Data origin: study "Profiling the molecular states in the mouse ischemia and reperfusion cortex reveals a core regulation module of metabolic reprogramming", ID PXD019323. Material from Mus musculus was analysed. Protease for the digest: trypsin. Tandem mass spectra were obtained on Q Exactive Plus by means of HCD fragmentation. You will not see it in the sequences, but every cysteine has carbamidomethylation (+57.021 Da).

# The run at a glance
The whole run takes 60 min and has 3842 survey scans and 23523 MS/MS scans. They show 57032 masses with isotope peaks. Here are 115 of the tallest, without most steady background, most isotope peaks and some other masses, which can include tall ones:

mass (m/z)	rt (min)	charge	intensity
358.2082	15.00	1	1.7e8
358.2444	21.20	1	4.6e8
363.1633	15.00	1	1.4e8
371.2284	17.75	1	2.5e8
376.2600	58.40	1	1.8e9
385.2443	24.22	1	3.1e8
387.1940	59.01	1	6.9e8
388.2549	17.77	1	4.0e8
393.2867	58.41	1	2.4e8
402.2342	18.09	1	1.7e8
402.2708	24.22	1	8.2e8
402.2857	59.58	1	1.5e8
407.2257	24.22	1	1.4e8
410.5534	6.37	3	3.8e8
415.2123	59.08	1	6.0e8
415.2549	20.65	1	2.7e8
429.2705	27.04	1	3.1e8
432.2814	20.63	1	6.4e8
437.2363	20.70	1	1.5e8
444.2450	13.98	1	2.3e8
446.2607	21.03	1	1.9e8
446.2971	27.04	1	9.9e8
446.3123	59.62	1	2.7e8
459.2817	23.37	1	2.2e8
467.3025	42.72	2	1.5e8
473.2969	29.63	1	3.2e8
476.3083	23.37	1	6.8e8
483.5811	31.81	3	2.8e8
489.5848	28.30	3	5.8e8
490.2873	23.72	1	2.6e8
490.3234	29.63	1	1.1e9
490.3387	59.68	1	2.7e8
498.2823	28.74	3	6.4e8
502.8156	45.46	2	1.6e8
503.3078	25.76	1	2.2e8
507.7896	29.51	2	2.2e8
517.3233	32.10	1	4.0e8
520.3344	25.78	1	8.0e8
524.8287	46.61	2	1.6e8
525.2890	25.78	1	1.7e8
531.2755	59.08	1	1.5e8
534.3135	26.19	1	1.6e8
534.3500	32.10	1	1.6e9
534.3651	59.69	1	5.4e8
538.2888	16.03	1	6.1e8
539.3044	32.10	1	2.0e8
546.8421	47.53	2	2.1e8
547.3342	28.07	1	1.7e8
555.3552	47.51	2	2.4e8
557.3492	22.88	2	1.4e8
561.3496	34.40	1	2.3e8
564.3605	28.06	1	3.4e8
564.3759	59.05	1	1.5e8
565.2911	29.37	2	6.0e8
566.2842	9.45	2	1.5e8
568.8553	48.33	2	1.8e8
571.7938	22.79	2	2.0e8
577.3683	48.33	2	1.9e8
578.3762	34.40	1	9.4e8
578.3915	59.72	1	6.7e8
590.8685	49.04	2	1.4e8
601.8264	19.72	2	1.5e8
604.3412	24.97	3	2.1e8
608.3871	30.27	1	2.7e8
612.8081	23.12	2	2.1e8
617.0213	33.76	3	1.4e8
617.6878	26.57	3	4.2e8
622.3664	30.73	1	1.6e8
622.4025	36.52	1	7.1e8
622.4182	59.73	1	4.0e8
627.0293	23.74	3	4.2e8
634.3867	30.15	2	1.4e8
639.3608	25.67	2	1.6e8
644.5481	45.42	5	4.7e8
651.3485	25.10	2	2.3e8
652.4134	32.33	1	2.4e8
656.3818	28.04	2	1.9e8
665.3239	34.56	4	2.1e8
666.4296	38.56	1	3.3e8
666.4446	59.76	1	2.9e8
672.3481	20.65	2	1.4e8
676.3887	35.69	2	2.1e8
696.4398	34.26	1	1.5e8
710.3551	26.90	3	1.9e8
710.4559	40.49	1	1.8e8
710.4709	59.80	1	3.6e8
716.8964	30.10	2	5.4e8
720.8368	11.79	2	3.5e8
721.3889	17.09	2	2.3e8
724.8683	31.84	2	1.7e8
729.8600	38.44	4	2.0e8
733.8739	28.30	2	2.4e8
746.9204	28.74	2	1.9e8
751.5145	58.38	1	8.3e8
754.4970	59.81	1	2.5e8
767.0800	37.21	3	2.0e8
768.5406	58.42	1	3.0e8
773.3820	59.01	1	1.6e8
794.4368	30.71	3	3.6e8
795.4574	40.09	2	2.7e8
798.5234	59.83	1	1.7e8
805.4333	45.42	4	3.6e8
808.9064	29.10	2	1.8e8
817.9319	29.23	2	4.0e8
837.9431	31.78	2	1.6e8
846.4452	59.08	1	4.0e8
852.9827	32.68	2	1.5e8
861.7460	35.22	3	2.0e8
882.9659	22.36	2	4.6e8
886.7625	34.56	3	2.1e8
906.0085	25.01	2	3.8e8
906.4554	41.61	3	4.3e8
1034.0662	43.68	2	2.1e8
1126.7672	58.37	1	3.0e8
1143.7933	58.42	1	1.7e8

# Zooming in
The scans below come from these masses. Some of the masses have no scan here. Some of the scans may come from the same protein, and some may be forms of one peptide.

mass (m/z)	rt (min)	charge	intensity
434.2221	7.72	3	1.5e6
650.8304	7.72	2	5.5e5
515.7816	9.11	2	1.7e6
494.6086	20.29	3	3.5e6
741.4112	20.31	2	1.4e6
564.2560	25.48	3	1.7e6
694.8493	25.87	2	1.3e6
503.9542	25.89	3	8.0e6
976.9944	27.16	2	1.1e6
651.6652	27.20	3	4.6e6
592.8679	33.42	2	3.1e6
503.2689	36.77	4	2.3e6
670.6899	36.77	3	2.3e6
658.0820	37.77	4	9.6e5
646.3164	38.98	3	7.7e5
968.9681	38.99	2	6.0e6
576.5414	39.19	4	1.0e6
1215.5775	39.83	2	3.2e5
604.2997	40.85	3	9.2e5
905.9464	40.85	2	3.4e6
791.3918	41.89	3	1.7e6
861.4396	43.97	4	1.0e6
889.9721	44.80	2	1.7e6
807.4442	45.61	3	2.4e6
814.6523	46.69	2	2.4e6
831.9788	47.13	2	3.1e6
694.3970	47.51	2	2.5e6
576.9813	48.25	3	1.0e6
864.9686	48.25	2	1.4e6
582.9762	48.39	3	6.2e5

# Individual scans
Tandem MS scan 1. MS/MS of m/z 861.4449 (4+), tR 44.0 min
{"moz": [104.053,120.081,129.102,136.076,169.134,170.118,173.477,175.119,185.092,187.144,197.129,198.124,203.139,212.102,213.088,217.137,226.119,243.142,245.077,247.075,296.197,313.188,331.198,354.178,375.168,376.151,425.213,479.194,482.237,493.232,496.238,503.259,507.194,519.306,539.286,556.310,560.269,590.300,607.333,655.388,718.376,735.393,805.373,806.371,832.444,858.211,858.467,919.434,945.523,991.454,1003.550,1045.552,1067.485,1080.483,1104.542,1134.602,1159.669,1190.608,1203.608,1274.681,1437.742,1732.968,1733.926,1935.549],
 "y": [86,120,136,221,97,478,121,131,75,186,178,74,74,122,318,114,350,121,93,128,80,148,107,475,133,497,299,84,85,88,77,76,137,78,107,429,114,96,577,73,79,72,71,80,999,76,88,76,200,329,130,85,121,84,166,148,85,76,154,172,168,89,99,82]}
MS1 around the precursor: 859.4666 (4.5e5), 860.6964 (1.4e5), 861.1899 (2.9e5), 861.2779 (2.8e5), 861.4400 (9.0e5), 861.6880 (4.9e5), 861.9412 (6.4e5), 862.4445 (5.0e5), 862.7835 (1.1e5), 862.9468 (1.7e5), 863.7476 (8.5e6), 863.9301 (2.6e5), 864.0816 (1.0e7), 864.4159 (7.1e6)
Proposed sequence: MDLEKPNYIVPDYMPVVYDK[+86.0368]LPQPPTHR picked at isotope +1 (tentative, 40%)
Protein: Cytoplasmic dynein 1 heavy chain 1 (Dync1h1, Q9JHU4), if the peptide is right
Annotated peaks: y7 (832.444); y5 (607.333); int. PDY (376.151); b8 (991.454); immonium Y (136.076); y8 (945.523); y10 (1274.681); y11 (1437.742); b9 (1104.542); b10 (1203.608); int. PDYM (507.194); int. PNY (375.168); y1 (175.119); b2 (247.075); y5-NH3 (590.300); y14 (1732.968); y14-NH3++ (858.467); int. YDK[+86.0368] (493.232); immonium M (104.053); y9 (1159.669); int. PVV (296.197); y6-NH3 (718.376); b8++ (496.238); int. KPNY (503.259); y6 (735.393)

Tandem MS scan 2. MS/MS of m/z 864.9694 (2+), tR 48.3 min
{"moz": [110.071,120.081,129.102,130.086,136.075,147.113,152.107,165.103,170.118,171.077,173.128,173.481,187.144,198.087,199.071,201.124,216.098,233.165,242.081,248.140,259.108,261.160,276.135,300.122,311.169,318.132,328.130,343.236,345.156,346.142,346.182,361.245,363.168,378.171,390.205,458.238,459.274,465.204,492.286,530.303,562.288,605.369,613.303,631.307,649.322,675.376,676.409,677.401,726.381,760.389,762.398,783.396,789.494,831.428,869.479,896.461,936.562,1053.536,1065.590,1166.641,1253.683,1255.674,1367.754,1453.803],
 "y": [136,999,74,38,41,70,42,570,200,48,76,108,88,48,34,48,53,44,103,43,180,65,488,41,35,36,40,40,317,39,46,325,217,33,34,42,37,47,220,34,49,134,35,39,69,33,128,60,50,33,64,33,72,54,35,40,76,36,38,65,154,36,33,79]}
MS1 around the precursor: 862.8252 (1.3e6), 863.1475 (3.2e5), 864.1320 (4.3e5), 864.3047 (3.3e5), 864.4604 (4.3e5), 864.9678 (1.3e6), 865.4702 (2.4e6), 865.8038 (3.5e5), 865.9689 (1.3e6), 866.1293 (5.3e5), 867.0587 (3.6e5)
Proposed sequence: FQSISTEFLALMK[+86.0368]K (fairly confident, 90%)
Protein: Cytoplasmic dynein 1 heavy chain 1 (Dync1h1, Q9JHU4)
Annotated peaks: immonium F (120.081); b2 (276.135); y2 (361.245); b3-H2O (345.156); y3 (492.286); b3 (363.168); b2-NH3 (259.108); y10 (1253.683); y4 (605.369); y5 (676.409); y12 (1453.803); y7 (936.562); int. SI-CO (173.128); y1-H2O (129.102); y6 (789.494); y1 (147.113); int. FL (261.160); y9 (1166.641); int. QS (216.098); int. QS-H2O (198.087); int. SI (201.124); int. MK[+86.0368] (346.182); int. FL-CO (233.165); a2 (248.140); b4-H2O (458.238); int. STE-H2O (300.122); y2-H2O (343.236); b3-NH3 (346.142); y8 (1065.590); y1-NH3 (130.086); int. STE (318.132); b9 (1053.536); int. EFL (390.205); int. ALMK[+86.0368] (530.303); y11-NH3++ (675.376); b13-NH3++ (783.396)

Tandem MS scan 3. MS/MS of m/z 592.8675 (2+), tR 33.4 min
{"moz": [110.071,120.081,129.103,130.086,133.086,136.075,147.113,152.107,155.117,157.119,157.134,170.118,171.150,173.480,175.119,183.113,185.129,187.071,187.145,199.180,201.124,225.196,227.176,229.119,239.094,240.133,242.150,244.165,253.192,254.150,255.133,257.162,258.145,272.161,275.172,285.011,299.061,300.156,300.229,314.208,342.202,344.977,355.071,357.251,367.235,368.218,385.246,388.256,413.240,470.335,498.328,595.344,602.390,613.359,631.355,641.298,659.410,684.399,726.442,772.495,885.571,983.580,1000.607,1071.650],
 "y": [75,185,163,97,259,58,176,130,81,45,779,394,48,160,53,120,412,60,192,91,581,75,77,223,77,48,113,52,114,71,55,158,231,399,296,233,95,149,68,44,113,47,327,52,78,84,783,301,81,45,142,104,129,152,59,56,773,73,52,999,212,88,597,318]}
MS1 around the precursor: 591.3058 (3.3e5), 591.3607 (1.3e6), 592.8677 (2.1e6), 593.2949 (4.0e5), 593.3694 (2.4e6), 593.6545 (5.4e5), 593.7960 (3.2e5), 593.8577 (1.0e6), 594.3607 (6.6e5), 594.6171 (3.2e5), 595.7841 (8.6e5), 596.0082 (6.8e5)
Proposed sequence: LADLLGK[+86.0368]IQK (fairly confident, 90%)
Protein: Cytoplasmic dynein 1 heavy chain 1 (Dync1h1, Q9JHU4)
Annotated peaks: y6 (772.495); a4 (385.246); a2 (157.134); y5 (659.410); y8 (1000.607); int. DL-CO (201.124); b2 (185.129); a3 (272.161); y9 (1071.650); y3 (388.256); y2 (275.172); y2-NH3 (258.145); int. DL (229.119); y7 (885.571); y1 (147.113); y1-H2O (129.103); y2-H2O (257.162); b3 (300.156); int. LLGK[+86.0368] (498.328); y4 (602.390); int. IQ (242.150); int. DLL (342.202); y1-NH3 (130.086); int. LL-CO (199.180); y8-NH3 (983.580); b4 (413.240); int. LL (227.176); int. AD (187.071)

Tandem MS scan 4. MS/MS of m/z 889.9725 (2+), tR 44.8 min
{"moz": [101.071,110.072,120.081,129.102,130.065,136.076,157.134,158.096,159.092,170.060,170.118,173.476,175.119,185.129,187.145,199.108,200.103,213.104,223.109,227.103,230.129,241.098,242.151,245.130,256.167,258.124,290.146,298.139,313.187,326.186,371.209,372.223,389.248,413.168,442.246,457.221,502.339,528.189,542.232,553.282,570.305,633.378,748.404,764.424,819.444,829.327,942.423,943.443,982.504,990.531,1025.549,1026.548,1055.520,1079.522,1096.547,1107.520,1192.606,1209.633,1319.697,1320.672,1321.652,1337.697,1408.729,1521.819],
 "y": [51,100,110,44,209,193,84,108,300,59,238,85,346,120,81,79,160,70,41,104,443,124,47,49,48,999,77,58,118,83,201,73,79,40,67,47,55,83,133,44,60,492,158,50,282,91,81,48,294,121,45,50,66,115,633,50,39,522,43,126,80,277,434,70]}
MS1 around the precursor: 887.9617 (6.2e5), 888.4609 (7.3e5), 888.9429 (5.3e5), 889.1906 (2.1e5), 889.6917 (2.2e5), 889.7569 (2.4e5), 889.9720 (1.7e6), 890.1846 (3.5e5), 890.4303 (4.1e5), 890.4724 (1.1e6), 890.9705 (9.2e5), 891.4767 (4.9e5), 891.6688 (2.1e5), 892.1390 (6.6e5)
Proposed sequence: WAIAQLNYADMLK[+86.0368]R (fairly confident, 90%)
Protein: Cytoplasmic dynein 1 heavy chain 1 (Dync1h1, Q9JHU4)
Annotated peaks: b2 (258.124); y8 (1096.547); y9 (1209.633); y4 (633.378); a2 (230.129); y11 (1408.729); y1 (175.119); immonium W (159.092); y7 (982.504); y6 (819.444); y10 (1337.697); b3 (371.209); immonium Y (136.076); int. AQ (200.103); y5 (748.404); y10-NH3 (1320.672); int. AI (185.129); int. IAQ (313.187); y8-NH3 (1079.522); int. AI-CO (157.134); y2 (389.248); y2-NH3 (372.223); y12 (1521.819); b4 (442.246); b5 (570.305); y3 (502.339); immonium Q (101.071); int. AIA (256.167); int. QL (242.151); b5-NH3 (553.282); y9-NH3 (1192.606)

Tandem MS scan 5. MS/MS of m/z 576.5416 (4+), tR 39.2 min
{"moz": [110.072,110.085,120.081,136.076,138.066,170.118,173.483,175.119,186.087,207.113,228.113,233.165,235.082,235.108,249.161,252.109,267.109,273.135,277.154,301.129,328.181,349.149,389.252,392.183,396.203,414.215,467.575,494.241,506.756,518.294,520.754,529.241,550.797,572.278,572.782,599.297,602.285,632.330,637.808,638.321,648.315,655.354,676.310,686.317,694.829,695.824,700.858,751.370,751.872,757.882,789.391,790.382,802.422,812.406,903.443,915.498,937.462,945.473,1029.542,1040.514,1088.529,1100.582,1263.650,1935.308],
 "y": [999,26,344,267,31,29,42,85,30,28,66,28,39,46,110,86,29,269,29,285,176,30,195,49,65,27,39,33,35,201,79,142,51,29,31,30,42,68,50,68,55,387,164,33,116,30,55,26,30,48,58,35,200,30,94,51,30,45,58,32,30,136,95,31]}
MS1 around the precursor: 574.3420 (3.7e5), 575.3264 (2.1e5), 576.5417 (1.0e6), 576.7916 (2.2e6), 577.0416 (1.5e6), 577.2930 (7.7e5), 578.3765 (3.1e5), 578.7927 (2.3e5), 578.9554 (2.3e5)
Proposed sequence: HYLDFINHYANLFHEK[+86.0368]R (fairly confident, 90%)
Protein: Cytoplasmic dynein 1 heavy chain 1 (Dync1h1, Q9JHU4)
Annotated peaks: immonium H (110.072); y4 (655.354); immonium F (120.081); b2 (301.129); a2 (273.135); immonium Y (136.076); y3 (518.294); y5 (802.422); y2 (389.252); y4++ (328.181); b5 (676.310); b4 (529.241); y8 (1100.582); b11++ (694.829); int. YL-CO (249.161); y9 (1263.650); b7 (903.443); int. NH (252.109); y1 (175.119); b8++ (520.754); y9++ (632.330); y4-NH3 (638.321); b3-H2O (396.203); b6 (789.391); y7 (1029.542); a5 (648.315); y10++ (700.858); y6 (915.498); y8++ (550.797); b10++ (637.808); int. YLD (392.183); y11++ (757.882); int. YA (235.108); y14++ (945.473); b9++ (602.285); y10+++ (467.575); b11-NH3++ (686.317); b12++ iso1 (751.872); int. YAN (349.149); int. AN (186.087); parent-NH3++++ (572.278); int. HE (267.109); int. YL (277.154); int. YA-CO (207.113); b3 (414.215); b12++ (751.370)

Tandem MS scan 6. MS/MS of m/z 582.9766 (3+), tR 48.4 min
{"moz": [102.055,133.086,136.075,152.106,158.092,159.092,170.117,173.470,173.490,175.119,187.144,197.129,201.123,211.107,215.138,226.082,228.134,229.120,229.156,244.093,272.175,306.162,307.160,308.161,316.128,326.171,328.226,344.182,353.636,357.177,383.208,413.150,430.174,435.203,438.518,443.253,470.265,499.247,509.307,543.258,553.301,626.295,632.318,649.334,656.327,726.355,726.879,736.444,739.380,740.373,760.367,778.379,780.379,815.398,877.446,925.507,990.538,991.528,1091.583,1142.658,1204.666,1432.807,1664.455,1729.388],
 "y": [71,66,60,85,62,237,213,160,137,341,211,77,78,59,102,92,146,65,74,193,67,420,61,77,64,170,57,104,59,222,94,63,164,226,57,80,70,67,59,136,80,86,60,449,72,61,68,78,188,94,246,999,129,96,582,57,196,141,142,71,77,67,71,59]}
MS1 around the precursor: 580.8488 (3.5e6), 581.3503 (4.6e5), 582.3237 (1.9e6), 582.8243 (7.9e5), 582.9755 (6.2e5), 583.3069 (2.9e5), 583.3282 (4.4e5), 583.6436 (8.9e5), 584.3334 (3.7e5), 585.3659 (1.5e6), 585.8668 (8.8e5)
Proposed sequence: INEWLTLVEK[+86.0368]EMR (fairly confident, 90%)
Protein: Cytoplasmic dynein 1 heavy chain 1 (Dync1h1, Q9JHU4)
Annotated peaks: y5 (778.379); y6 (877.446); y4 (649.334); y2 (306.162); y1 (175.119); y5-H2O (760.367); immonium W (159.092); y3 (435.203); b3 (357.177); int. LT-CO (187.144); y7 (990.538); int. NE (244.093); b6-H2O (739.380); int. EK[+86.0368]-H2O (326.171); int. NEW (430.174); b2 (228.134); y8 (1091.583); b4 (543.258); int. EK[+86.0368] (344.182); int. LT (215.138); b6-NH3 (740.373); int. NE-H2O (226.082); int. VEK[+86.0368] (443.253); int. VE-CO (201.123); y9 (1204.666); int. LT-H2O (197.129); immonium E (102.055); int. VE (229.120); int. EW (316.128); y1-NH3 (158.092); y4-NH3 (632.318); b2-NH3 (211.107); int. LTL (328.226)

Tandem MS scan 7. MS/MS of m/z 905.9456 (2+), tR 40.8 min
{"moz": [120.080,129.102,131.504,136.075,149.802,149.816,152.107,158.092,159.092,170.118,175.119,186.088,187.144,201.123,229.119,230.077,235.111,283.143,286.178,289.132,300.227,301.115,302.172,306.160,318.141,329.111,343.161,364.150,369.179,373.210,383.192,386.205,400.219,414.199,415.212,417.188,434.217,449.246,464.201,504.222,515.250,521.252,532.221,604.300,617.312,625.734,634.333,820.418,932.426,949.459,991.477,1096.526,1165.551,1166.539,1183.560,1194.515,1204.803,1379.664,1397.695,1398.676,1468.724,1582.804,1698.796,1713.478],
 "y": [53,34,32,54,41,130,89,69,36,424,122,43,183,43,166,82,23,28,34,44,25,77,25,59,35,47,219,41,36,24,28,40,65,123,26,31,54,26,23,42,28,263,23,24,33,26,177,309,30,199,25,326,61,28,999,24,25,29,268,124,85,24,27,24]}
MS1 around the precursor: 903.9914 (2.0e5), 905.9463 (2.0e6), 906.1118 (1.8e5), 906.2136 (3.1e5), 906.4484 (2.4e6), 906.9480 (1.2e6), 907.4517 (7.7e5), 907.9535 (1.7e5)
Proposed sequence: IDNAK[+86.0368]SFEWLSQMR (fairly confident, 90%)
Protein: Cytoplasmic dynein 1 heavy chain 1 (Dync1h1, Q9JHU4)
Annotated peaks: y9 (1183.560); y8 (1096.526); y6 (820.418); y10 (1397.695); y4 (521.252); b3 (343.161); y7 (949.459); y5 (634.333); b2 (229.119); b4 (414.199); y1 (175.119); y11 (1468.724); int. DN (230.077); int. DNA (301.115); y1-NH3 (158.092); int. NAK[+86.0368] (400.219); y9-H2O (1165.551); y2 (306.160); y3 (434.217); immonium F (120.080); y2-NH3 (289.132); int. NA (186.088); a2 (201.123); y4-NH3 (504.222); int. SFE (364.150); a4 (386.205); immonium W (159.092); int. AK[+86.0368] (286.178); y5-NH3 (617.312); y3-NH3 (417.188); y7-NH3 (932.426); y9-NH3 (1166.539); int. DNAK[+86.0368] (515.250); b8 (991.477); int. K[+86.0368]S (302.172); int. AK[+86.0368]S (373.210)

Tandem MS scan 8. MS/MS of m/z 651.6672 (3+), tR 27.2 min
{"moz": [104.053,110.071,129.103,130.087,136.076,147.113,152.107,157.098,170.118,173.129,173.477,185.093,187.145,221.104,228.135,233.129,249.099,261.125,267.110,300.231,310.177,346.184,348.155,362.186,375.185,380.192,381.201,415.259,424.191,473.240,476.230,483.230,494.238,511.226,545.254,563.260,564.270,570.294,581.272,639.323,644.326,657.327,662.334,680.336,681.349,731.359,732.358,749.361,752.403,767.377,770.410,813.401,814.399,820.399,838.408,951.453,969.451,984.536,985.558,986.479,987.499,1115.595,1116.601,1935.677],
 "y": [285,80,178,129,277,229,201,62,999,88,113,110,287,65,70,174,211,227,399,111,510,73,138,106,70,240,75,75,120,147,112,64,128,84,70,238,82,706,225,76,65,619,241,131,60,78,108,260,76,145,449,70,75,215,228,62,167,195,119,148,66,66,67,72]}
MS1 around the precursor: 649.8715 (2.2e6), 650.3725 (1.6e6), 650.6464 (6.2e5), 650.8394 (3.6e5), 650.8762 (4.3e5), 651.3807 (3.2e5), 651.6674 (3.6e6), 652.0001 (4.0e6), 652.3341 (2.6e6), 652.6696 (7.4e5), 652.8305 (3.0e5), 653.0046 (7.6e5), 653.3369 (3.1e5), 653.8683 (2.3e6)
Proposed sequence: EHINSVSAMK[+86.0368]LSPYYK (fairly confident, 90%)
Protein: Cytoplasmic dynein 1 heavy chain 1 (Dync1h1, Q9JHU4)
Annotated peaks: y4 (570.294); y5 (657.327); y2 (310.177); y6 (770.410); b2 (267.110); immonium M (104.053); immonium Y (136.076); b7-H2O (749.361); b6-H2O (662.334); b3 (380.192); b5-H2O (563.260); y1 (147.113); b8 (838.408); int. PY (261.125); b5 (581.272); b8-H2O (820.399); b2-H2O (249.099); y7 (984.536); y1-H2O (129.103); int. PY-CO (233.129); b9 (969.451); y3 (473.240); b7 (767.377); int. SPY (348.155); b6 (680.336); y1-NH3 (130.087); b4 (494.238); int. PYY (424.191); b4-H2O (476.230); int. SP (185.093); b13-NH3++ (732.358); b3-H2O (362.186); immonium H (110.071); y6-H2O (752.403); y5-H2O (639.323); int. K[+86.0368]LS (415.259); int. MK[+86.0368] (346.184); b7-H2O++ (375.185); b14-H2O++ (813.401); int. IN (228.135); y8 iso1 (1116.601); y8 (1115.595); int. SP-CO (157.098)

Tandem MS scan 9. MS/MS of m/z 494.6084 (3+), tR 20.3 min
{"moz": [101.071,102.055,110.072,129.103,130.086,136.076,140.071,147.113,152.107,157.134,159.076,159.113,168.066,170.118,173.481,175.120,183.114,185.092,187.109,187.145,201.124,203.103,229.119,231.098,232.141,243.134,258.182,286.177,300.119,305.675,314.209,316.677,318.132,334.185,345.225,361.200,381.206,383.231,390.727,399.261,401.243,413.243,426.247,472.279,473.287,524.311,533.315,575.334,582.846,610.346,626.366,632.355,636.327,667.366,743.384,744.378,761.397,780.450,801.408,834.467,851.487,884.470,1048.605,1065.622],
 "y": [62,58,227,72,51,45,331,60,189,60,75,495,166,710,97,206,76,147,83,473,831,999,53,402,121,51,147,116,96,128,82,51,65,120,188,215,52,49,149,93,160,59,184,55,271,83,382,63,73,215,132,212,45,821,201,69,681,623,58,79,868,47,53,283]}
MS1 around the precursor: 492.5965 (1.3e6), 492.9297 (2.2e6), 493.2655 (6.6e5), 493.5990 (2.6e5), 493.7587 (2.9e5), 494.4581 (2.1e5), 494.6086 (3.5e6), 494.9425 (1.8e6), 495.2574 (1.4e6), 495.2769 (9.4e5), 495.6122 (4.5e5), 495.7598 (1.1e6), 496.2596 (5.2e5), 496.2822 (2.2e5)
Proposed sequence: TESVK[+86.0368]ALGHQLGR (fairly confident, 90%)
Protein: Cytoplasmic dynein 1 heavy chain 1 (Dync1h1, Q9JHU4)
Annotated peaks: a2 (203.103); y8 (851.487); y6 (667.366); y7 (780.450); int. SV-CO (159.113); b2 (231.098); y9++ (533.315); y9 (1065.622); y4 (473.287); immonium H (110.072); y5 (610.346); y1 (175.120); y3 (345.225); y8++ (426.247); int. SVK[+86.0368] (401.243); y7++ (390.727); int. K[+86.0368]A-CO (258.182); y11++ (626.366); y5++ (305.675); y2 (232.141); y6++ (334.185); int. K[+86.0368]A (286.177); b3-H2O (300.119); int. K[+86.0368]AL (399.261); int. SV (187.109); int. VK[+86.0368] (314.209); y8-NH3 (834.467); y10++ (582.846); b3 (318.132); immonium Q (101.071); immonium E (102.055); int. SVK[+86.0368]A (472.279); y9-NH3 (1048.605); int. SVK[+86.0368]-H2O (383.231)

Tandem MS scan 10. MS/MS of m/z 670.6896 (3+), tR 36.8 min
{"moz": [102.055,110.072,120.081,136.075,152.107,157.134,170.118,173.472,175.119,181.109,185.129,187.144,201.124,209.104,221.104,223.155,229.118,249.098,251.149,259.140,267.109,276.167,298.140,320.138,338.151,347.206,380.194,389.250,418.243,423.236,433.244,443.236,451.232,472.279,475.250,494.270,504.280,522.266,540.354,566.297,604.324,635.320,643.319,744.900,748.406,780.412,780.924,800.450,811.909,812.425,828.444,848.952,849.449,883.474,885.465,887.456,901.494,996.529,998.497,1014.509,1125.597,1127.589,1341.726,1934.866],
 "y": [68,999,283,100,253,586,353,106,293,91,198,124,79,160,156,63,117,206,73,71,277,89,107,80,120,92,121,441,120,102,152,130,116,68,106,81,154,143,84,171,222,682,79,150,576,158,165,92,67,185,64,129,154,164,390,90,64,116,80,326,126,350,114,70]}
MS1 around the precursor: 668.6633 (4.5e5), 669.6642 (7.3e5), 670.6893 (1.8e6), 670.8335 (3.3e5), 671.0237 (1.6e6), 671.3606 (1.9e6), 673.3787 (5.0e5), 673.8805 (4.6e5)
Proposed sequence: ALEHAFK[+86.0368]LEHIMDLTR (fairly confident, 90%)
Protein: Cytoplasmic dynein 1 heavy chain 1 (Dync1h1, Q9JHU4)
Annotated peaks: immonium H (110.072); y5 (635.320); a2 (157.134); y6 (748.406); y3 (389.250); y7 (885.465); y9 (1127.589); y8 (1014.509); y1 (175.119); immonium F (120.081); int. EH (267.109); int. EH-H2O (249.098); b2 (185.129); b7 (883.474); int. HA (209.104); y12++ (780.412); y13++ iso1 (849.449); y4 (504.280); int. AFK[+86.0368] (433.244); y11++ (744.900); b5 (522.266); y7++ (443.236); y13++ (848.952); b9 (1125.597); int. LEH (380.194); int. DL (229.118); b4 (451.232); y10 (1341.726); a4 (423.236); int. HA-CO (181.109); y2 (276.167); int. DL-CO (201.124); int. HI (251.149); y2-NH3 (259.140); immonium E (102.055); int. HI-CO (223.155)

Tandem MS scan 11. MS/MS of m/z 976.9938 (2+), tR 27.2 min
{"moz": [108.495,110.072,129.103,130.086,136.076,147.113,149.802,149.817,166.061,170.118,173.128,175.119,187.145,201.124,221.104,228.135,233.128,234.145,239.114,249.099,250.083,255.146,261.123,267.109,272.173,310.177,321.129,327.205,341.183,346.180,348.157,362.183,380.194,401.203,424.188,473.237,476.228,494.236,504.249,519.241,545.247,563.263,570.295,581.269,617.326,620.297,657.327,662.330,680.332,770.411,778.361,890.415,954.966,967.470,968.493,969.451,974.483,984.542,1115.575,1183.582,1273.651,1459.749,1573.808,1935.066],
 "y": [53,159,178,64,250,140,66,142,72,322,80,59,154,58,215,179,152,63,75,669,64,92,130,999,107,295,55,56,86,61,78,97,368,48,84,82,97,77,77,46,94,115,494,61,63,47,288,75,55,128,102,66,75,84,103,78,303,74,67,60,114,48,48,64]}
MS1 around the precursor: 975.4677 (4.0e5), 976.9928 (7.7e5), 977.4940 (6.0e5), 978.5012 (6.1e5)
Same neutral mass as scan 8, in a different charge state and at about the same time. Shared peaks include that scan's y1, y2, y3, y4, y5, y6, y7 and y8.
Proposed sequence: EHINSVSAMK[+86.0368]LSPYYK (fairly confident, 90%)
Protein: Cytoplasmic dynein 1 heavy chain 1 (Dync1h1, Q9JHU4)
Annotated peaks: b2 (267.109); b2-H2O (249.099); y4 (570.295); b3 (380.194); y2 (310.177); y5 (657.327); immonium Y (136.076); int. IN (228.135); y1-H2O (129.103); immonium H (110.072); int. PY-CO (233.128); y1 (147.113); int. PY (261.123); y6 (770.411); b5-H2O (563.263); y10 (1273.651); parent-NH3++ (968.493); b4-H2O (476.228); b3-H2O (362.183); int. PYY (424.188); y3 (473.237); int. LS-CO (173.128); b9 (969.451); int. SPY (348.157); b4 (494.236); int. SAMK[+86.0368] (504.249); a2 (239.114); b6-H2O (662.330); y7 (984.542); y8 (1115.575); y1-NH3 (130.086); int. MK[+86.0368] (346.180); b5 (581.269); b10 (1183.582); int. LS (201.124); b6 (680.332); y12 (1459.749); y13 (1573.808)

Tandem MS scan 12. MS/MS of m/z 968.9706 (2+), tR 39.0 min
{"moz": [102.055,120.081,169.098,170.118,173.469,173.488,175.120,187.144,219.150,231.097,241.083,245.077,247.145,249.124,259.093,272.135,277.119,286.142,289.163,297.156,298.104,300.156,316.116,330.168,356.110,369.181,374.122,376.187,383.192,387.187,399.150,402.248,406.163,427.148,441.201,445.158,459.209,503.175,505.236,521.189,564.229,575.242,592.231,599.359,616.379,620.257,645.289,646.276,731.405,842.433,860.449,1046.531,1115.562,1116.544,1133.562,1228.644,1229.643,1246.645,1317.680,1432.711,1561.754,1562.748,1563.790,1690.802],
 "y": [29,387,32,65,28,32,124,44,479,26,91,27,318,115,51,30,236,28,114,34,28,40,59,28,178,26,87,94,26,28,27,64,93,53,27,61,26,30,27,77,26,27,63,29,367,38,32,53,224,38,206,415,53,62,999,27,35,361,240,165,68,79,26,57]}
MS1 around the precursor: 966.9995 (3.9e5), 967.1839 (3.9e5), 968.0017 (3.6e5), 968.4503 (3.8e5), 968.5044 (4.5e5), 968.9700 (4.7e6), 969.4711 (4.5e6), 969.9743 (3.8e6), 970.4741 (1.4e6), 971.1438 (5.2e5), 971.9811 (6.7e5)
Proposed sequence: VFEEDALSWEDK[+86.0368]LNR (fairly confident, 90%)
Protein: Cytoplasmic dynein 1 heavy chain 1 (Dync1h1, Q9JHU4)
Annotated peaks: y8 (1133.562); a2 (219.150); y7 (1046.531); immonium F (120.081); y4 (616.379); y9 (1246.645); b2 (247.145); y10 (1317.680); int. FE (277.119); y5 (731.405); y6 (860.449); int. EED-H2O (356.110); y11 (1432.711); y1 (175.120); int. FE-CO (249.124); y2 (289.163); b3 (376.187); int. FEE (406.163); int. EE-H2O (241.083); int. EED (374.122); y12 iso1 (1562.748); int. FEED (521.189); y12 (1561.754); y3 (402.248); y8-NH3 (1116.544); int. EEDA (445.158); int. EDA (316.116); y13 (1690.802); y8-H2O (1115.562); int. EE (259.093); int. DAL (300.156); y6-H2O (842.433); b5 (620.257); y9-H2O iso1 (1229.643); int. WEDK[+86.0368] (645.289); y2-NH3 (272.135); y4-NH3 (599.359); immonium E (102.055); int. DALS (387.187); int. EDA-H2O (298.104); int. DK[+86.0368] (330.168); int. ED (245.077); y9-H2O (1228.644); b4 (505.236); int. EDK[+86.0368]-H2O (441.201); int. EE-CO (231.097); int. EDK[+86.0368] (459.209)

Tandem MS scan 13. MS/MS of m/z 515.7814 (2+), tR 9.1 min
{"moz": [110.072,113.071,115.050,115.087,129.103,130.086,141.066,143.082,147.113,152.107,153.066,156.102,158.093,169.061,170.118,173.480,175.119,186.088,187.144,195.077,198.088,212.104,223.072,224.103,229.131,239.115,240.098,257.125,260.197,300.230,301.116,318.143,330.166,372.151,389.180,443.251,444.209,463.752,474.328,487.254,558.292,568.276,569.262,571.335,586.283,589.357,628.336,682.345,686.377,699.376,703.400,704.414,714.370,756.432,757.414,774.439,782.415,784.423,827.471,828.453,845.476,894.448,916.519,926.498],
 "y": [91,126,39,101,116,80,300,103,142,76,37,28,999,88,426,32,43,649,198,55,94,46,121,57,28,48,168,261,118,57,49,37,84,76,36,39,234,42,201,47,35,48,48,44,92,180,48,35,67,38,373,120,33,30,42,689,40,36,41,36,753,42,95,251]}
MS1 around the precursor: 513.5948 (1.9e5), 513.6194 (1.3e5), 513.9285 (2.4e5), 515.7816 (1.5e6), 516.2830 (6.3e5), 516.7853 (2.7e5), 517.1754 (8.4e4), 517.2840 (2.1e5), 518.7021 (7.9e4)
Proposed sequence: NAAANDK[+86.0368]LK (fairly confident, 90%)
Protein: Cytoplasmic dynein 1 heavy chain 1 (Dync1h1, Q9JHU4)
Annotated peaks: a2 (158.093); y7 (845.476); y6 (774.439); b2 (186.088); y5 (703.400); b3 (257.125); int. NDK[+86.0368] (444.209); y3 (474.328); y4 (589.357); b3-NH3 (240.098); y1 (147.113); y2 (260.197); y1-H2O (129.103); int. AA (143.082); int. AA-CO (115.087); y8 (916.519); b2-NH3 (169.061); int. DK[+86.0368] (330.166); y1-NH3 (130.086); int. AAND (372.151); y5-NH3 (686.377); int. AND (301.116); b3-H2O (239.115); y6-NH3 (757.414); y7-H2O (827.471); int. DK[+86.0368]L (443.251); y7-NH3 (828.453); y6-H2O (756.432); a3 (229.131)

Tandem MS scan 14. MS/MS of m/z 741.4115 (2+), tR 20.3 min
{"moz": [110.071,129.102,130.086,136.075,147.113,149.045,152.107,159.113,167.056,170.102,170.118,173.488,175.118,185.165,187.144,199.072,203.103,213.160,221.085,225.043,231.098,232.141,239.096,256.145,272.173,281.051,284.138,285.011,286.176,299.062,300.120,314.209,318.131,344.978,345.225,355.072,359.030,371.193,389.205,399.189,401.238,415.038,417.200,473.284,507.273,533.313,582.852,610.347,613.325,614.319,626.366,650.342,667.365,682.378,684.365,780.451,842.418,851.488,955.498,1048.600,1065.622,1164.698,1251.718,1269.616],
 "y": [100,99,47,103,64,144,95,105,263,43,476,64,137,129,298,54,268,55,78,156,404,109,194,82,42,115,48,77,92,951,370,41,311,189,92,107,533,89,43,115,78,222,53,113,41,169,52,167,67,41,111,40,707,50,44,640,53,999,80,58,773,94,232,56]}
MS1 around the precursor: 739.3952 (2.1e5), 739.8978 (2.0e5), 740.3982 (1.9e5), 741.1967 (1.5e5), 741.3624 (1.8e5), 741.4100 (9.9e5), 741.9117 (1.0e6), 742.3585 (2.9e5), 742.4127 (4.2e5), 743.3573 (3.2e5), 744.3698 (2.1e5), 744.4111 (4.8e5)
The same neutral mass as scan 9, in a different charge state and at about the same time. Shared peaks include scan 9's y5, y6, y7, y8, y9, y9++, y10++ and y11++.
Proposed sequence: TESVK[+86.0368]ALGHQLGR (fairly confident, 90%)
Protein: Cytoplasmic dynein 1 heavy chain 1 (Dync1h1, Q9JHU4)
Annotated peaks: y8 (851.488); y9 (1065.622); y6 (667.365); y7 (780.451); b2 (231.098); b3-H2O (300.120); b3 (318.131); a2 (203.103); y11 (1251.718); y9++ (533.313); y5 (610.347); y1 (175.118); b4-H2O (399.189); y4 (473.284); y11++ (626.366); y2 (232.141); immonium H (110.071); y10 (1164.698); y3 (345.225); int. K[+86.0368]A (286.176); int. SVK[+86.0368] (401.238); b5-H2O (613.325); y9-NH3 (1048.600); b4 (417.200); y10++ (582.852); y12-NH3++ (682.378); b6-H2O (684.365); a4 (389.205); int. VK[+86.0368] (314.209); y6-NH3 (650.342)

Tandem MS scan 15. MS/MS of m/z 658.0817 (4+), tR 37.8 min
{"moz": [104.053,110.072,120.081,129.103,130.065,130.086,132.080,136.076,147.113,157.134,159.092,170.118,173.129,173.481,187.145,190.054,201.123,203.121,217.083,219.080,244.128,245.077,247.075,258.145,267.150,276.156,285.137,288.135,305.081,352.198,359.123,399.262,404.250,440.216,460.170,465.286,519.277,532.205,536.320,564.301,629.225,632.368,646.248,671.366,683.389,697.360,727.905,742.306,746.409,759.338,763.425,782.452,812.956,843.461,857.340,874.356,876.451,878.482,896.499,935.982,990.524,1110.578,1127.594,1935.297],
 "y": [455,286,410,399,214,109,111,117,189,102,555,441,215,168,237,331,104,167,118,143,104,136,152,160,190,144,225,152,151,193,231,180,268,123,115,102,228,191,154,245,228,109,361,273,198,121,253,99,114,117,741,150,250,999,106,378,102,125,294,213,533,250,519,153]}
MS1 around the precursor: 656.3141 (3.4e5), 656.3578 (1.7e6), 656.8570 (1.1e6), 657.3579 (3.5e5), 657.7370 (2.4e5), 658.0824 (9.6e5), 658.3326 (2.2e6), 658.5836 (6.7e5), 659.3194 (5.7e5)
Proposed sequence: WTDENIDMVALK[+86.0368]HFPNIDKEK (fairly confident, 90%)
Protein: Cytoplasmic dynein 1 heavy chain 1 (Dync1h1, Q9JHU4)
Annotated peaks: y7 (843.461); y12++ (763.425); immonium W (159.092); y8 (990.524); y9 (1127.594); immonium M (104.053); immonium F (120.081); y1-H2O (129.103); b7 (874.356); b5 (646.248); immonium H (110.072); y10++ (671.366); y3 (404.250); y11++ (727.905); y13++ (812.956); y9-NH3 (1110.578); y9++ (564.301); int. DEN (359.123); b5-NH3 (629.225); y4 (519.277); int. HF (285.137); y15++ (935.982); int. K[+86.0368]H (352.198); b4 (532.205); y1 (147.113); int. ALK[+86.0368] (399.262); y2-H2O (258.145); int. ALK[+86.0368]H (536.320); b2 (288.135); int. DM (247.075); y2 (276.156); int. DM-CO (219.080); int. DE (245.077); y14++ (878.482); int. PNID (440.216); int. TD (217.083); b6 (759.338); int. TDEN (460.170); y6 (746.409); y1-NH3 (130.086); y5 (632.368); b7-NH3 (857.340); int. DK (244.128); int. LK[+86.0368]H (465.286); b6-NH3 (742.306)

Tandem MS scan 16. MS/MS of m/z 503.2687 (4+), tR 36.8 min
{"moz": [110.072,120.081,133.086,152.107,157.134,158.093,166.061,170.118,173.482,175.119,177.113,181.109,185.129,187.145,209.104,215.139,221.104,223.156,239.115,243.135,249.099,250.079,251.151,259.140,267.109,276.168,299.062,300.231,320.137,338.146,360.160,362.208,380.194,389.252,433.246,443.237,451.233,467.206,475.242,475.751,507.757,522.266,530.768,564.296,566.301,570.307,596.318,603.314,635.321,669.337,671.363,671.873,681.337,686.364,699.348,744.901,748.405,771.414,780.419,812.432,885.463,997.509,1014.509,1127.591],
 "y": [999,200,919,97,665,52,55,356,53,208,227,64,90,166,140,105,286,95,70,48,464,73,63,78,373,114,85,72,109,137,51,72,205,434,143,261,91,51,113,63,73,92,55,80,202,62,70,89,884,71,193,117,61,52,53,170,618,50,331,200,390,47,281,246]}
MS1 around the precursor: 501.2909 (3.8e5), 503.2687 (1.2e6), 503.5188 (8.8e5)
Same neutral mass as scan 10, at another charge and at about the same time. Shared peaks include scan 10's y5, y6, y7, y7++, y8, y9, y11++ and y12++.
Proposed sequence: ALEHAFK[+86.0368]LEHIMDLTR (fairly confident, 90%)
Protein: Cytoplasmic dynein 1 heavy chain 1 (Dync1h1, Q9JHU4)
Annotated peaks: immonium H (110.072); y5 (635.321); a2 (157.134); y6 (748.405); int. EH-H2O (249.099); y3 (389.252); y7 (885.463); int. EH (267.109); y12++ (780.419); y8 (1014.509); y7++ (443.237); y9 (1127.591); y1 (175.119); int. LEH (380.194); y13+++ (566.301); immonium F (120.081); y10++ (671.363); y11++ (744.901); int. LT-CO (187.145); int. AFK[+86.0368] (433.246); int. HA (209.104); int. EHA (338.146); y2 (276.168); int. EHA-H2O (320.137); int. LT (215.139); int. HI-CO (223.156); b5 (522.266); b4 (451.233); b2 (185.129); y9++ (564.296); y2-NH3 (259.140); y8++ (507.757); int. FK[+86.0368] (362.208); b6 (669.337); int. EH-CO (239.115); int. HA-CO (181.109); int. HI (251.151); int. HAFK[+86.0368] (570.307); y1-NH3 (158.093); int. IMD (360.160); y12-H2O++ (771.414); int. LE (243.135)

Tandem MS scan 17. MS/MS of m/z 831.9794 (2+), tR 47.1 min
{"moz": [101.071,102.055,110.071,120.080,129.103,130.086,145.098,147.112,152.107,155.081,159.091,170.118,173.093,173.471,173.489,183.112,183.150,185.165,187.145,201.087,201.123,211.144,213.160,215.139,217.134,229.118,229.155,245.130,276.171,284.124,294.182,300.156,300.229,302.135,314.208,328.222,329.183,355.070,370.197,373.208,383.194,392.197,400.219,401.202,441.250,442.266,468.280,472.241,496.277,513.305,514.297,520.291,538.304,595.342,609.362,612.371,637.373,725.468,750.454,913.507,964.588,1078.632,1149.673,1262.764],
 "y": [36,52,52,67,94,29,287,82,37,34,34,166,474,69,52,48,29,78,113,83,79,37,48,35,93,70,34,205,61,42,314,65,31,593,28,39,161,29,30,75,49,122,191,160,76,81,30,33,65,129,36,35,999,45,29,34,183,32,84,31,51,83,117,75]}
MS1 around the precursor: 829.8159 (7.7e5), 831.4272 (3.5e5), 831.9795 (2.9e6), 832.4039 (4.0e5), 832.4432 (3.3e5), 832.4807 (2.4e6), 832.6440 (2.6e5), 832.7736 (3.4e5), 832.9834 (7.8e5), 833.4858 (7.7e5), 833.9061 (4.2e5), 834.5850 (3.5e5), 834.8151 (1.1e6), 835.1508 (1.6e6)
Proposed sequence: TAEVLANK[+86.0368]IVPFFK (fairly confident, 90%)
Protein: Cytoplasmic dynein 1 heavy chain 1 (Dync1h1, Q9JHU4)
Annotated peaks: y4 (538.304); b3 (302.135); b2 (173.093); y2 (294.182); a2 (145.098); int. PF (245.130); int. ANK[+86.0368] (400.219); y5 (637.373); int. NK[+86.0368] (329.183); b4 (401.202); int. LANK[+86.0368] (513.305); int. PFF (392.197); y9 (1149.673); y1-H2O (129.103); int. PF-CO (217.134); y6 (750.454); int. AE (201.087); y8 (1078.632); y1 (147.112); int. NK[+86.0368]I (442.266); int. EV-CO (201.123); int. VL-CO (185.165); y3 (441.250); y10 (1262.764); a4 (373.208); int. EV (229.118); immonium F (120.080); int. AEV (300.156); b5-H2O (496.277); y2-H2O (276.171); immonium E (102.055); y7 (964.588); b4-H2O (383.194); int. VL (213.160); b3-H2O (284.124); int. K[+86.0368]I (328.222); y4-H2O (520.291); b2-H2O (155.081); b8 (913.507); int. K[+86.0368]I-CO (300.229); y1-NH3 (130.086)

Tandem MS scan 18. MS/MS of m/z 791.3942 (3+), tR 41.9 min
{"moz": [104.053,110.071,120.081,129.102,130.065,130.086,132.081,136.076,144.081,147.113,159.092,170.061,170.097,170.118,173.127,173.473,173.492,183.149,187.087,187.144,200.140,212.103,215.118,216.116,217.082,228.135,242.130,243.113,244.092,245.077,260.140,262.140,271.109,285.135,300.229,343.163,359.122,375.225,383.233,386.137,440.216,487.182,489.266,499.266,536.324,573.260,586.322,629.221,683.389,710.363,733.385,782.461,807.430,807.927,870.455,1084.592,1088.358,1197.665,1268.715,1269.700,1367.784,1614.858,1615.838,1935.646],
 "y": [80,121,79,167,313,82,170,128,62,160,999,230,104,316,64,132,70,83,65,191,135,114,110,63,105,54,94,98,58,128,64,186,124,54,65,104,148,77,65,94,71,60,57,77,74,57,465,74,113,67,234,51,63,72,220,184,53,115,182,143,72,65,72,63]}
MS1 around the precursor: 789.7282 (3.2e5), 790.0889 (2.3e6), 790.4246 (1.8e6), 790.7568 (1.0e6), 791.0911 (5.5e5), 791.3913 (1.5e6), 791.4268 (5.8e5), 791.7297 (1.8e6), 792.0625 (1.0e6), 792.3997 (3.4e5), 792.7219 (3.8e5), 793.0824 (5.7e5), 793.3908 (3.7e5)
Against scan 15, the neutral mass is about 257.14 Da lighter. The peaks in common include scan 15's y1. Shifted by that mass: scan 15's y4 to 262.140 (y2 here), y5 to 375.225 (y3 here), y6 to 489.266 (y4 here), y7 to 586.322 (y5 here), y8 to 733.385 (y6 here).
Proposed sequence: WTDENIDMVALK[+86.0368]HFPNIDK (fairly confident, 90%)
Protein: Cytoplasmic dynein 1 heavy chain 1 (Dync1h1, Q9JHU4)
Annotated peaks: immonium W (159.092); y5 (586.322); y6 (733.385); y7 (870.455); y2 (262.140); y8 (1084.592); y10 (1268.715); y1-H2O (129.102); y1 (147.113); int. DEN (359.122); int. NI-CO (200.140); int. DE (245.077); immonium H (110.071); y9 (1197.665); int. PN (212.103); int. TD (217.082); int. NID (343.163); y1-NH3 (130.086); immonium M (104.053); immonium F (120.081); y3 (375.225); int. K[+86.0368]HF (499.266); int. ALK[+86.0368]H (536.324); b5-NH3 (629.221); y13++ iso1 (807.927); y11 (1367.784); int. PNID (440.216); a2 (260.140); y13++ (807.430); int. EN (244.092); y4 (489.266); int. NI (228.135); int. HF (285.135)

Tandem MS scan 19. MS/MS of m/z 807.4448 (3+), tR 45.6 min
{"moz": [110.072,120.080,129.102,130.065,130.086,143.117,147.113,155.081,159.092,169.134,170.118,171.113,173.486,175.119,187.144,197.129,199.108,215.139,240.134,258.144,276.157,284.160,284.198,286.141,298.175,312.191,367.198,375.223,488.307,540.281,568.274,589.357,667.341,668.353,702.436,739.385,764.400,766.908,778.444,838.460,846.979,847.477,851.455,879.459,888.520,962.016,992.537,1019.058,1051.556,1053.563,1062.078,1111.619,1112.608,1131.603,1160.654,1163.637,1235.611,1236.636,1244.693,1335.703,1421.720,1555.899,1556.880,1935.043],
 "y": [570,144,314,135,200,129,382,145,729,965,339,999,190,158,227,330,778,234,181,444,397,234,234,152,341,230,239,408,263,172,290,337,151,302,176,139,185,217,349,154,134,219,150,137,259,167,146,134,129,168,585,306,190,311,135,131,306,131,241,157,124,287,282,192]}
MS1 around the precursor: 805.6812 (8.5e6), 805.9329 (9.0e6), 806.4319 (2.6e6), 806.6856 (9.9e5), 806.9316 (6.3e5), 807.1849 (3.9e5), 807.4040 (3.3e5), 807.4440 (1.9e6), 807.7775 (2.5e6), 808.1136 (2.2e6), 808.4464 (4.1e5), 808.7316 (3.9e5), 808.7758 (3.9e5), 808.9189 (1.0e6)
Proposed sequence: TPVSITEHPK[+86.0368]INEWLTLVEK (fairly confident, 85%)
Protein: Cytoplasmic dynein 1 heavy chain 1 (Dync1h1, Q9JHU4)
Annotated peaks: a2 (171.113); int. PV-CO (169.134); b2 (199.108); immonium W (159.092); y17++ (1062.078); immonium H (110.072); y2-H2O (258.144); y3 (375.223); y2 (276.157); y1 (147.113); y12++ (778.444); b3 (298.175); y5 (589.357); int. PV (197.129); y1-H2O (129.102); y9 (1131.603); y18++ (1111.619); y12 (1555.899); y4 (488.307); y7 (888.520); y10 (1244.693); b4-H2O (367.198); int. PK[+86.0368]-CO (284.198); int. IT (215.139); int. PVS (284.160); int. PK[+86.0368] (312.191); int. IT-CO (187.144); y13++ iso1 (847.477); b13++ (766.908); y1-NH3 (130.086); y6 (702.436); y17-NH3++ (1053.563); y15++ (962.016); y13-NH3++ (838.460); y13++ (846.979)

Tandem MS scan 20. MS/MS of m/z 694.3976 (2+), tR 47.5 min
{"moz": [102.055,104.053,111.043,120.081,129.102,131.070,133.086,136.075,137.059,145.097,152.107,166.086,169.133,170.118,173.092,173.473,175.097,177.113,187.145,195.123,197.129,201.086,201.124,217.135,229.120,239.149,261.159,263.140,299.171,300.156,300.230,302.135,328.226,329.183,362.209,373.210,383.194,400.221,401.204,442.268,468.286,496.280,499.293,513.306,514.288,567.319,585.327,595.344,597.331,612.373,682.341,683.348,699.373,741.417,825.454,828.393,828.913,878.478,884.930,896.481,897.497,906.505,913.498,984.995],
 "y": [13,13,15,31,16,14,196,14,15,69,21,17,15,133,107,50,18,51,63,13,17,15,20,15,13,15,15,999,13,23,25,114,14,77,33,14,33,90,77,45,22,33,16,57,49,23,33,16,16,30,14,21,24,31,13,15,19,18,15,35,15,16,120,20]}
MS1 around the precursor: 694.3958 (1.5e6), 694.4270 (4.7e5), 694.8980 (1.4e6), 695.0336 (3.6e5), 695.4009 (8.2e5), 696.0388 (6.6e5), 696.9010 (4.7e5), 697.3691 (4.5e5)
Relative to scan 17, the neutral mass is about 275.16 Da lighter. Recurring here: scan 17's b2, b3, b4 and b8. Moved by the same mass: scan 17's y3 to 166.086 (y1 here), y4 to 263.140 (y2 here), y5 to 362.209 (y3 here).
Proposed sequence: TAEVLANK[+86.0368]IVPF (fairly confident, 90%)
Protein: Cytoplasmic dynein 1 heavy chain 1 (Dync1h1, Q9JHU4)
Annotated peaks: y2 (263.140); b8 (913.498); b3 (302.135); b2 (173.092); int. ANK[+86.0368] (400.221); b4 (401.204); int. NK[+86.0368] (329.183); a2 (145.097); int. LANK[+86.0368] (513.306); b5 (514.288); int. NK[+86.0368]I (442.268); b8-NH3 (896.481); y3 (362.209); b6 (585.327); b4-H2O (383.194); b5-H2O (496.280); immonium F (120.081); int. K[+86.0368]I-CO (300.230); b7 (699.373); b6-H2O (567.319); int. AEV (300.156); int. EV-CO (201.124); int. VP (197.129); y1 (166.086); int. VP-CO (169.133); int. AE (201.086); b7-NH3 (682.341); int. K[+86.0368]I (328.226); a4 (373.210); int. LAN (299.171); int. EV (229.120); immonium E (102.055)

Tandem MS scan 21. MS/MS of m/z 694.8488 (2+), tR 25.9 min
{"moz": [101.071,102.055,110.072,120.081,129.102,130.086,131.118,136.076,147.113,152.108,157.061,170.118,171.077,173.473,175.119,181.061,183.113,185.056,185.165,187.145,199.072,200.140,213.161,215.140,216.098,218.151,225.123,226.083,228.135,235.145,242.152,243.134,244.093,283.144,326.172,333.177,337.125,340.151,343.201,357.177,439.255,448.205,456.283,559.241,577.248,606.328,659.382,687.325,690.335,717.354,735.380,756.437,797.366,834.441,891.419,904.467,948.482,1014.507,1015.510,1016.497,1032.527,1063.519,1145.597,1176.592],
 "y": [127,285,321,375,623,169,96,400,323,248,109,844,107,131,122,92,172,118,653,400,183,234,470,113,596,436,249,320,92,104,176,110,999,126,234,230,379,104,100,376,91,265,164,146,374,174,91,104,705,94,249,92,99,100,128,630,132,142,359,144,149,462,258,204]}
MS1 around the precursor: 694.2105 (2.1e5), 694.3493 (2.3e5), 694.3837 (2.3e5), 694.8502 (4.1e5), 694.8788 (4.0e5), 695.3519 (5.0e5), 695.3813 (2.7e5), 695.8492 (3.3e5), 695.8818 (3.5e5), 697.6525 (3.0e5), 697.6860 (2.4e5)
Proposed sequence: NELQK[+86.0368]LEDDAK (fairly confident, 90%)
Protein: Cytoplasmic dynein 1 heavy chain 1 (Dync1h1, Q9JHU4)
Annotated peaks: b2 (244.093); y6 (690.335); y7 (904.467); y1-H2O (129.102); a2 (216.098); y2 (218.151); b3 (357.177); y5 (577.248); y1 (147.113); b2-H2O (226.083); immonium E (102.055); y4 (448.205); y2-H2O (200.140); y3 (333.177); y1-NH3 (130.086); int. LQK[+86.0368] (456.283); y8 (1032.527); y5-H2O (559.241); y8-H2O (1014.507); immonium Q (101.071); b3-NH3 (340.151)

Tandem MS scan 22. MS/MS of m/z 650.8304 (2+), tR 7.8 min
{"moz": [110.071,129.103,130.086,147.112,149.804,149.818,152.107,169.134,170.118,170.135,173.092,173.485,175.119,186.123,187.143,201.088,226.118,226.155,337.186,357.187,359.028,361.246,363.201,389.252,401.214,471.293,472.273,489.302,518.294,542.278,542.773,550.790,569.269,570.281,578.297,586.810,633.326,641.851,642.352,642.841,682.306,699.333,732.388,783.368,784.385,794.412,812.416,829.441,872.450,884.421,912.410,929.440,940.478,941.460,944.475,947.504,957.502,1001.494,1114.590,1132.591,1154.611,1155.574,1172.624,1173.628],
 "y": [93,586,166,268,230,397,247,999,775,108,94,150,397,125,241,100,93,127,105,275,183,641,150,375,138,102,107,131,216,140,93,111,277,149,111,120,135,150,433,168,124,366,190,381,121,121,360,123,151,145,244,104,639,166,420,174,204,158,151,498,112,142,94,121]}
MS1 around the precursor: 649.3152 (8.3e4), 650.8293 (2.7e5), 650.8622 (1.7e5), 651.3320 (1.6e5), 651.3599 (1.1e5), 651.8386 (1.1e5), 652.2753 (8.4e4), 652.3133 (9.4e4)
Proposed sequence: AERPDVDEK[+86.0368]R (fairly confident, 90%)
Protein: Cytoplasmic dynein 1 heavy chain 1 (Dync1h1, Q9JHU4)
Annotated peaks: y7 (944.475); y1 (175.119); b7 (783.368); y2 (389.252); b5 (569.269); b3 (357.187); b8 (912.410); y3 (518.294); y5 (732.388); y8-NH3++ (542.278); y4 (633.326); y8++ (550.790); b2 (201.088); a2 (173.092)

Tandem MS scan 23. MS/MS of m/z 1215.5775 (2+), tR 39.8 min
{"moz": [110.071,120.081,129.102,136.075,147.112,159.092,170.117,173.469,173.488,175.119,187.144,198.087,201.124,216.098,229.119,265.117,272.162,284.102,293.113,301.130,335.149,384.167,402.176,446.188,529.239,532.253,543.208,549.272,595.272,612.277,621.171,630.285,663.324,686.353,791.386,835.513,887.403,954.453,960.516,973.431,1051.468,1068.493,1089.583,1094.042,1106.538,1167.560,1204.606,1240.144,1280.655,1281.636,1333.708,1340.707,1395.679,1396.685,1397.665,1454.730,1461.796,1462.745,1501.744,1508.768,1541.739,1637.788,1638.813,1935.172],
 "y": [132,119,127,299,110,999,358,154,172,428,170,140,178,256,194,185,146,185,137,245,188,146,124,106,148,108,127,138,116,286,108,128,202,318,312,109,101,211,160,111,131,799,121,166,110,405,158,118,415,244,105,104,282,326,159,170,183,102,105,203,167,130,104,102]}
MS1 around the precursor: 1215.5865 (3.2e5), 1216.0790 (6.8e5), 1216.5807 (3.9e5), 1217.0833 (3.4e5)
Proposed sequence: EVWNTYELDLVNYQNK[+86.0368]CR (fairly confident, 90%)
Protein: Cytoplasmic dynein 1 heavy chain 1 (Dync1h1, Q9JHU4)
Annotated peaks: immonium W (159.092); y7 (1068.493); y1 (175.119); y9 (1280.655); y8 (1167.560); y10 iso1 (1396.685); y5 (791.386); immonium Y (136.075); b5-H2O (612.277); y10 (1395.679); int. NT (216.098); int. WN (301.130); y6 (954.453); y11 (1508.768); y4 (663.324); b2 (229.119); y2 (335.149); int. TY (265.117); a2 (201.124); b4 (529.239); int. WNT-H2O (384.167); int. NT-H2O (198.087); y3 (549.272); int. YE (293.113); y7-NH3 (1051.468); y12 (1637.788); b5 (630.285); int. WNT (402.176); y3-NH3 (532.253)

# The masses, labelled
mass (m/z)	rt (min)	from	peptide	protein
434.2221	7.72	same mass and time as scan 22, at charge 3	AERPDVDEK[+86.0368]R	Dync1h1
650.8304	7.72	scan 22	AERPDVDEK[+86.0368]R	Dync1h1
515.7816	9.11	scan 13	NAAANDK[+86.0368]LK	Dync1h1
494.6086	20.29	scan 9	TESVK[+86.0368]ALGHQLGR	Dync1h1
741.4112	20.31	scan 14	TESVK[+86.0368]ALGHQLGR	Dync1h1
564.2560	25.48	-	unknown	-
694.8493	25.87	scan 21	NELQK[+86.0368]LEDDAK	Dync1h1
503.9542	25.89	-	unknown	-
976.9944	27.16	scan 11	EHINSVSAMK[+86.0368]LSPYYK	Dync1h1
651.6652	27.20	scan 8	EHINSVSAMK[+86.0368]LSPYYK	Dync1h1
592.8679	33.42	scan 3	LADLLGK[+86.0368]IQK	Dync1h1
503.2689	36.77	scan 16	ALEHAFK[+86.0368]LEHIMDLTR	Dync1h1
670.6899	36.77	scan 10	ALEHAFK[+86.0368]LEHIMDLTR	Dync1h1
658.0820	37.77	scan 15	WTDENIDMVALK[+86.0368]HFPNIDKEK	Dync1h1
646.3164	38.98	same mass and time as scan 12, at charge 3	VFEEDALSWEDK[+86.0368]LNR	Dync1h1
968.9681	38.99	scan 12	VFEEDALSWEDK[+86.0368]LNR	Dync1h1
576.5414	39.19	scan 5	HYLDFINHYANLFHEK[+86.0368]R	Dync1h1
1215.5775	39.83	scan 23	EVWNTYELDLVNYQNK[+86.0368]CR	Dync1h1
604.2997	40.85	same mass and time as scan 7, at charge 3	IDNAK[+86.0368]SFEWLSQMR	Dync1h1
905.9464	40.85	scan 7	IDNAK[+86.0368]SFEWLSQMR	Dync1h1
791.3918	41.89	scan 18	WTDENIDMVALK[+86.0368]HFPNIDK	Dync1h1
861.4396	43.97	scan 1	MDLEKPNYIVPDYMPVVYDK[+86.0368]LPQPPTHR picked at isotope +1 (only a guess)	Dync1h1, if the peptide is right
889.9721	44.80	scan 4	WAIAQLNYADMLK[+86.0368]R	Dync1h1
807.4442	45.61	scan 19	TPVSITEHPK[+86.0368]INEWLTLVEK	Dync1h1
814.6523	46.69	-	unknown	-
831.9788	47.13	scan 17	TAEVLANK[+86.0368]IVPFFK	Dync1h1
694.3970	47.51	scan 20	TAEVLANK[+86.0368]IVPF	Dync1h1
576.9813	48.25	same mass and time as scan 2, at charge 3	FQSISTEFLALMK[+86.0368]K	Dync1h1
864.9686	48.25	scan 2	FQSISTEFLALMK[+86.0368]K	Dync1h1
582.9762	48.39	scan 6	INEWLTLVEK[+86.0368]EMR	Dync1h1

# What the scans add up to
- Scans 2, 3, 4, 5, 6, 7, 8, 9, 10, 11, 12, 13, 14, 15, 16, 17, 18, 19, 20, 21, 22 and 23: 19 peptides of Cytoplasmic dynein 1 heavy chain 1 (Dync1h1, Q9JHU4). These scans cover residues 1466-1483, 1497-1527, 1566-1579, 1602-1611, 1686-1708, 1828-1841, 1911-1923, 2059-2072, 2434-2449, 2843-2863, 3173-3189, 3231-3239, 3393-3406, 3412-3422 and 3717-3726 of its 4644 residues. Scan 1 may belong here too.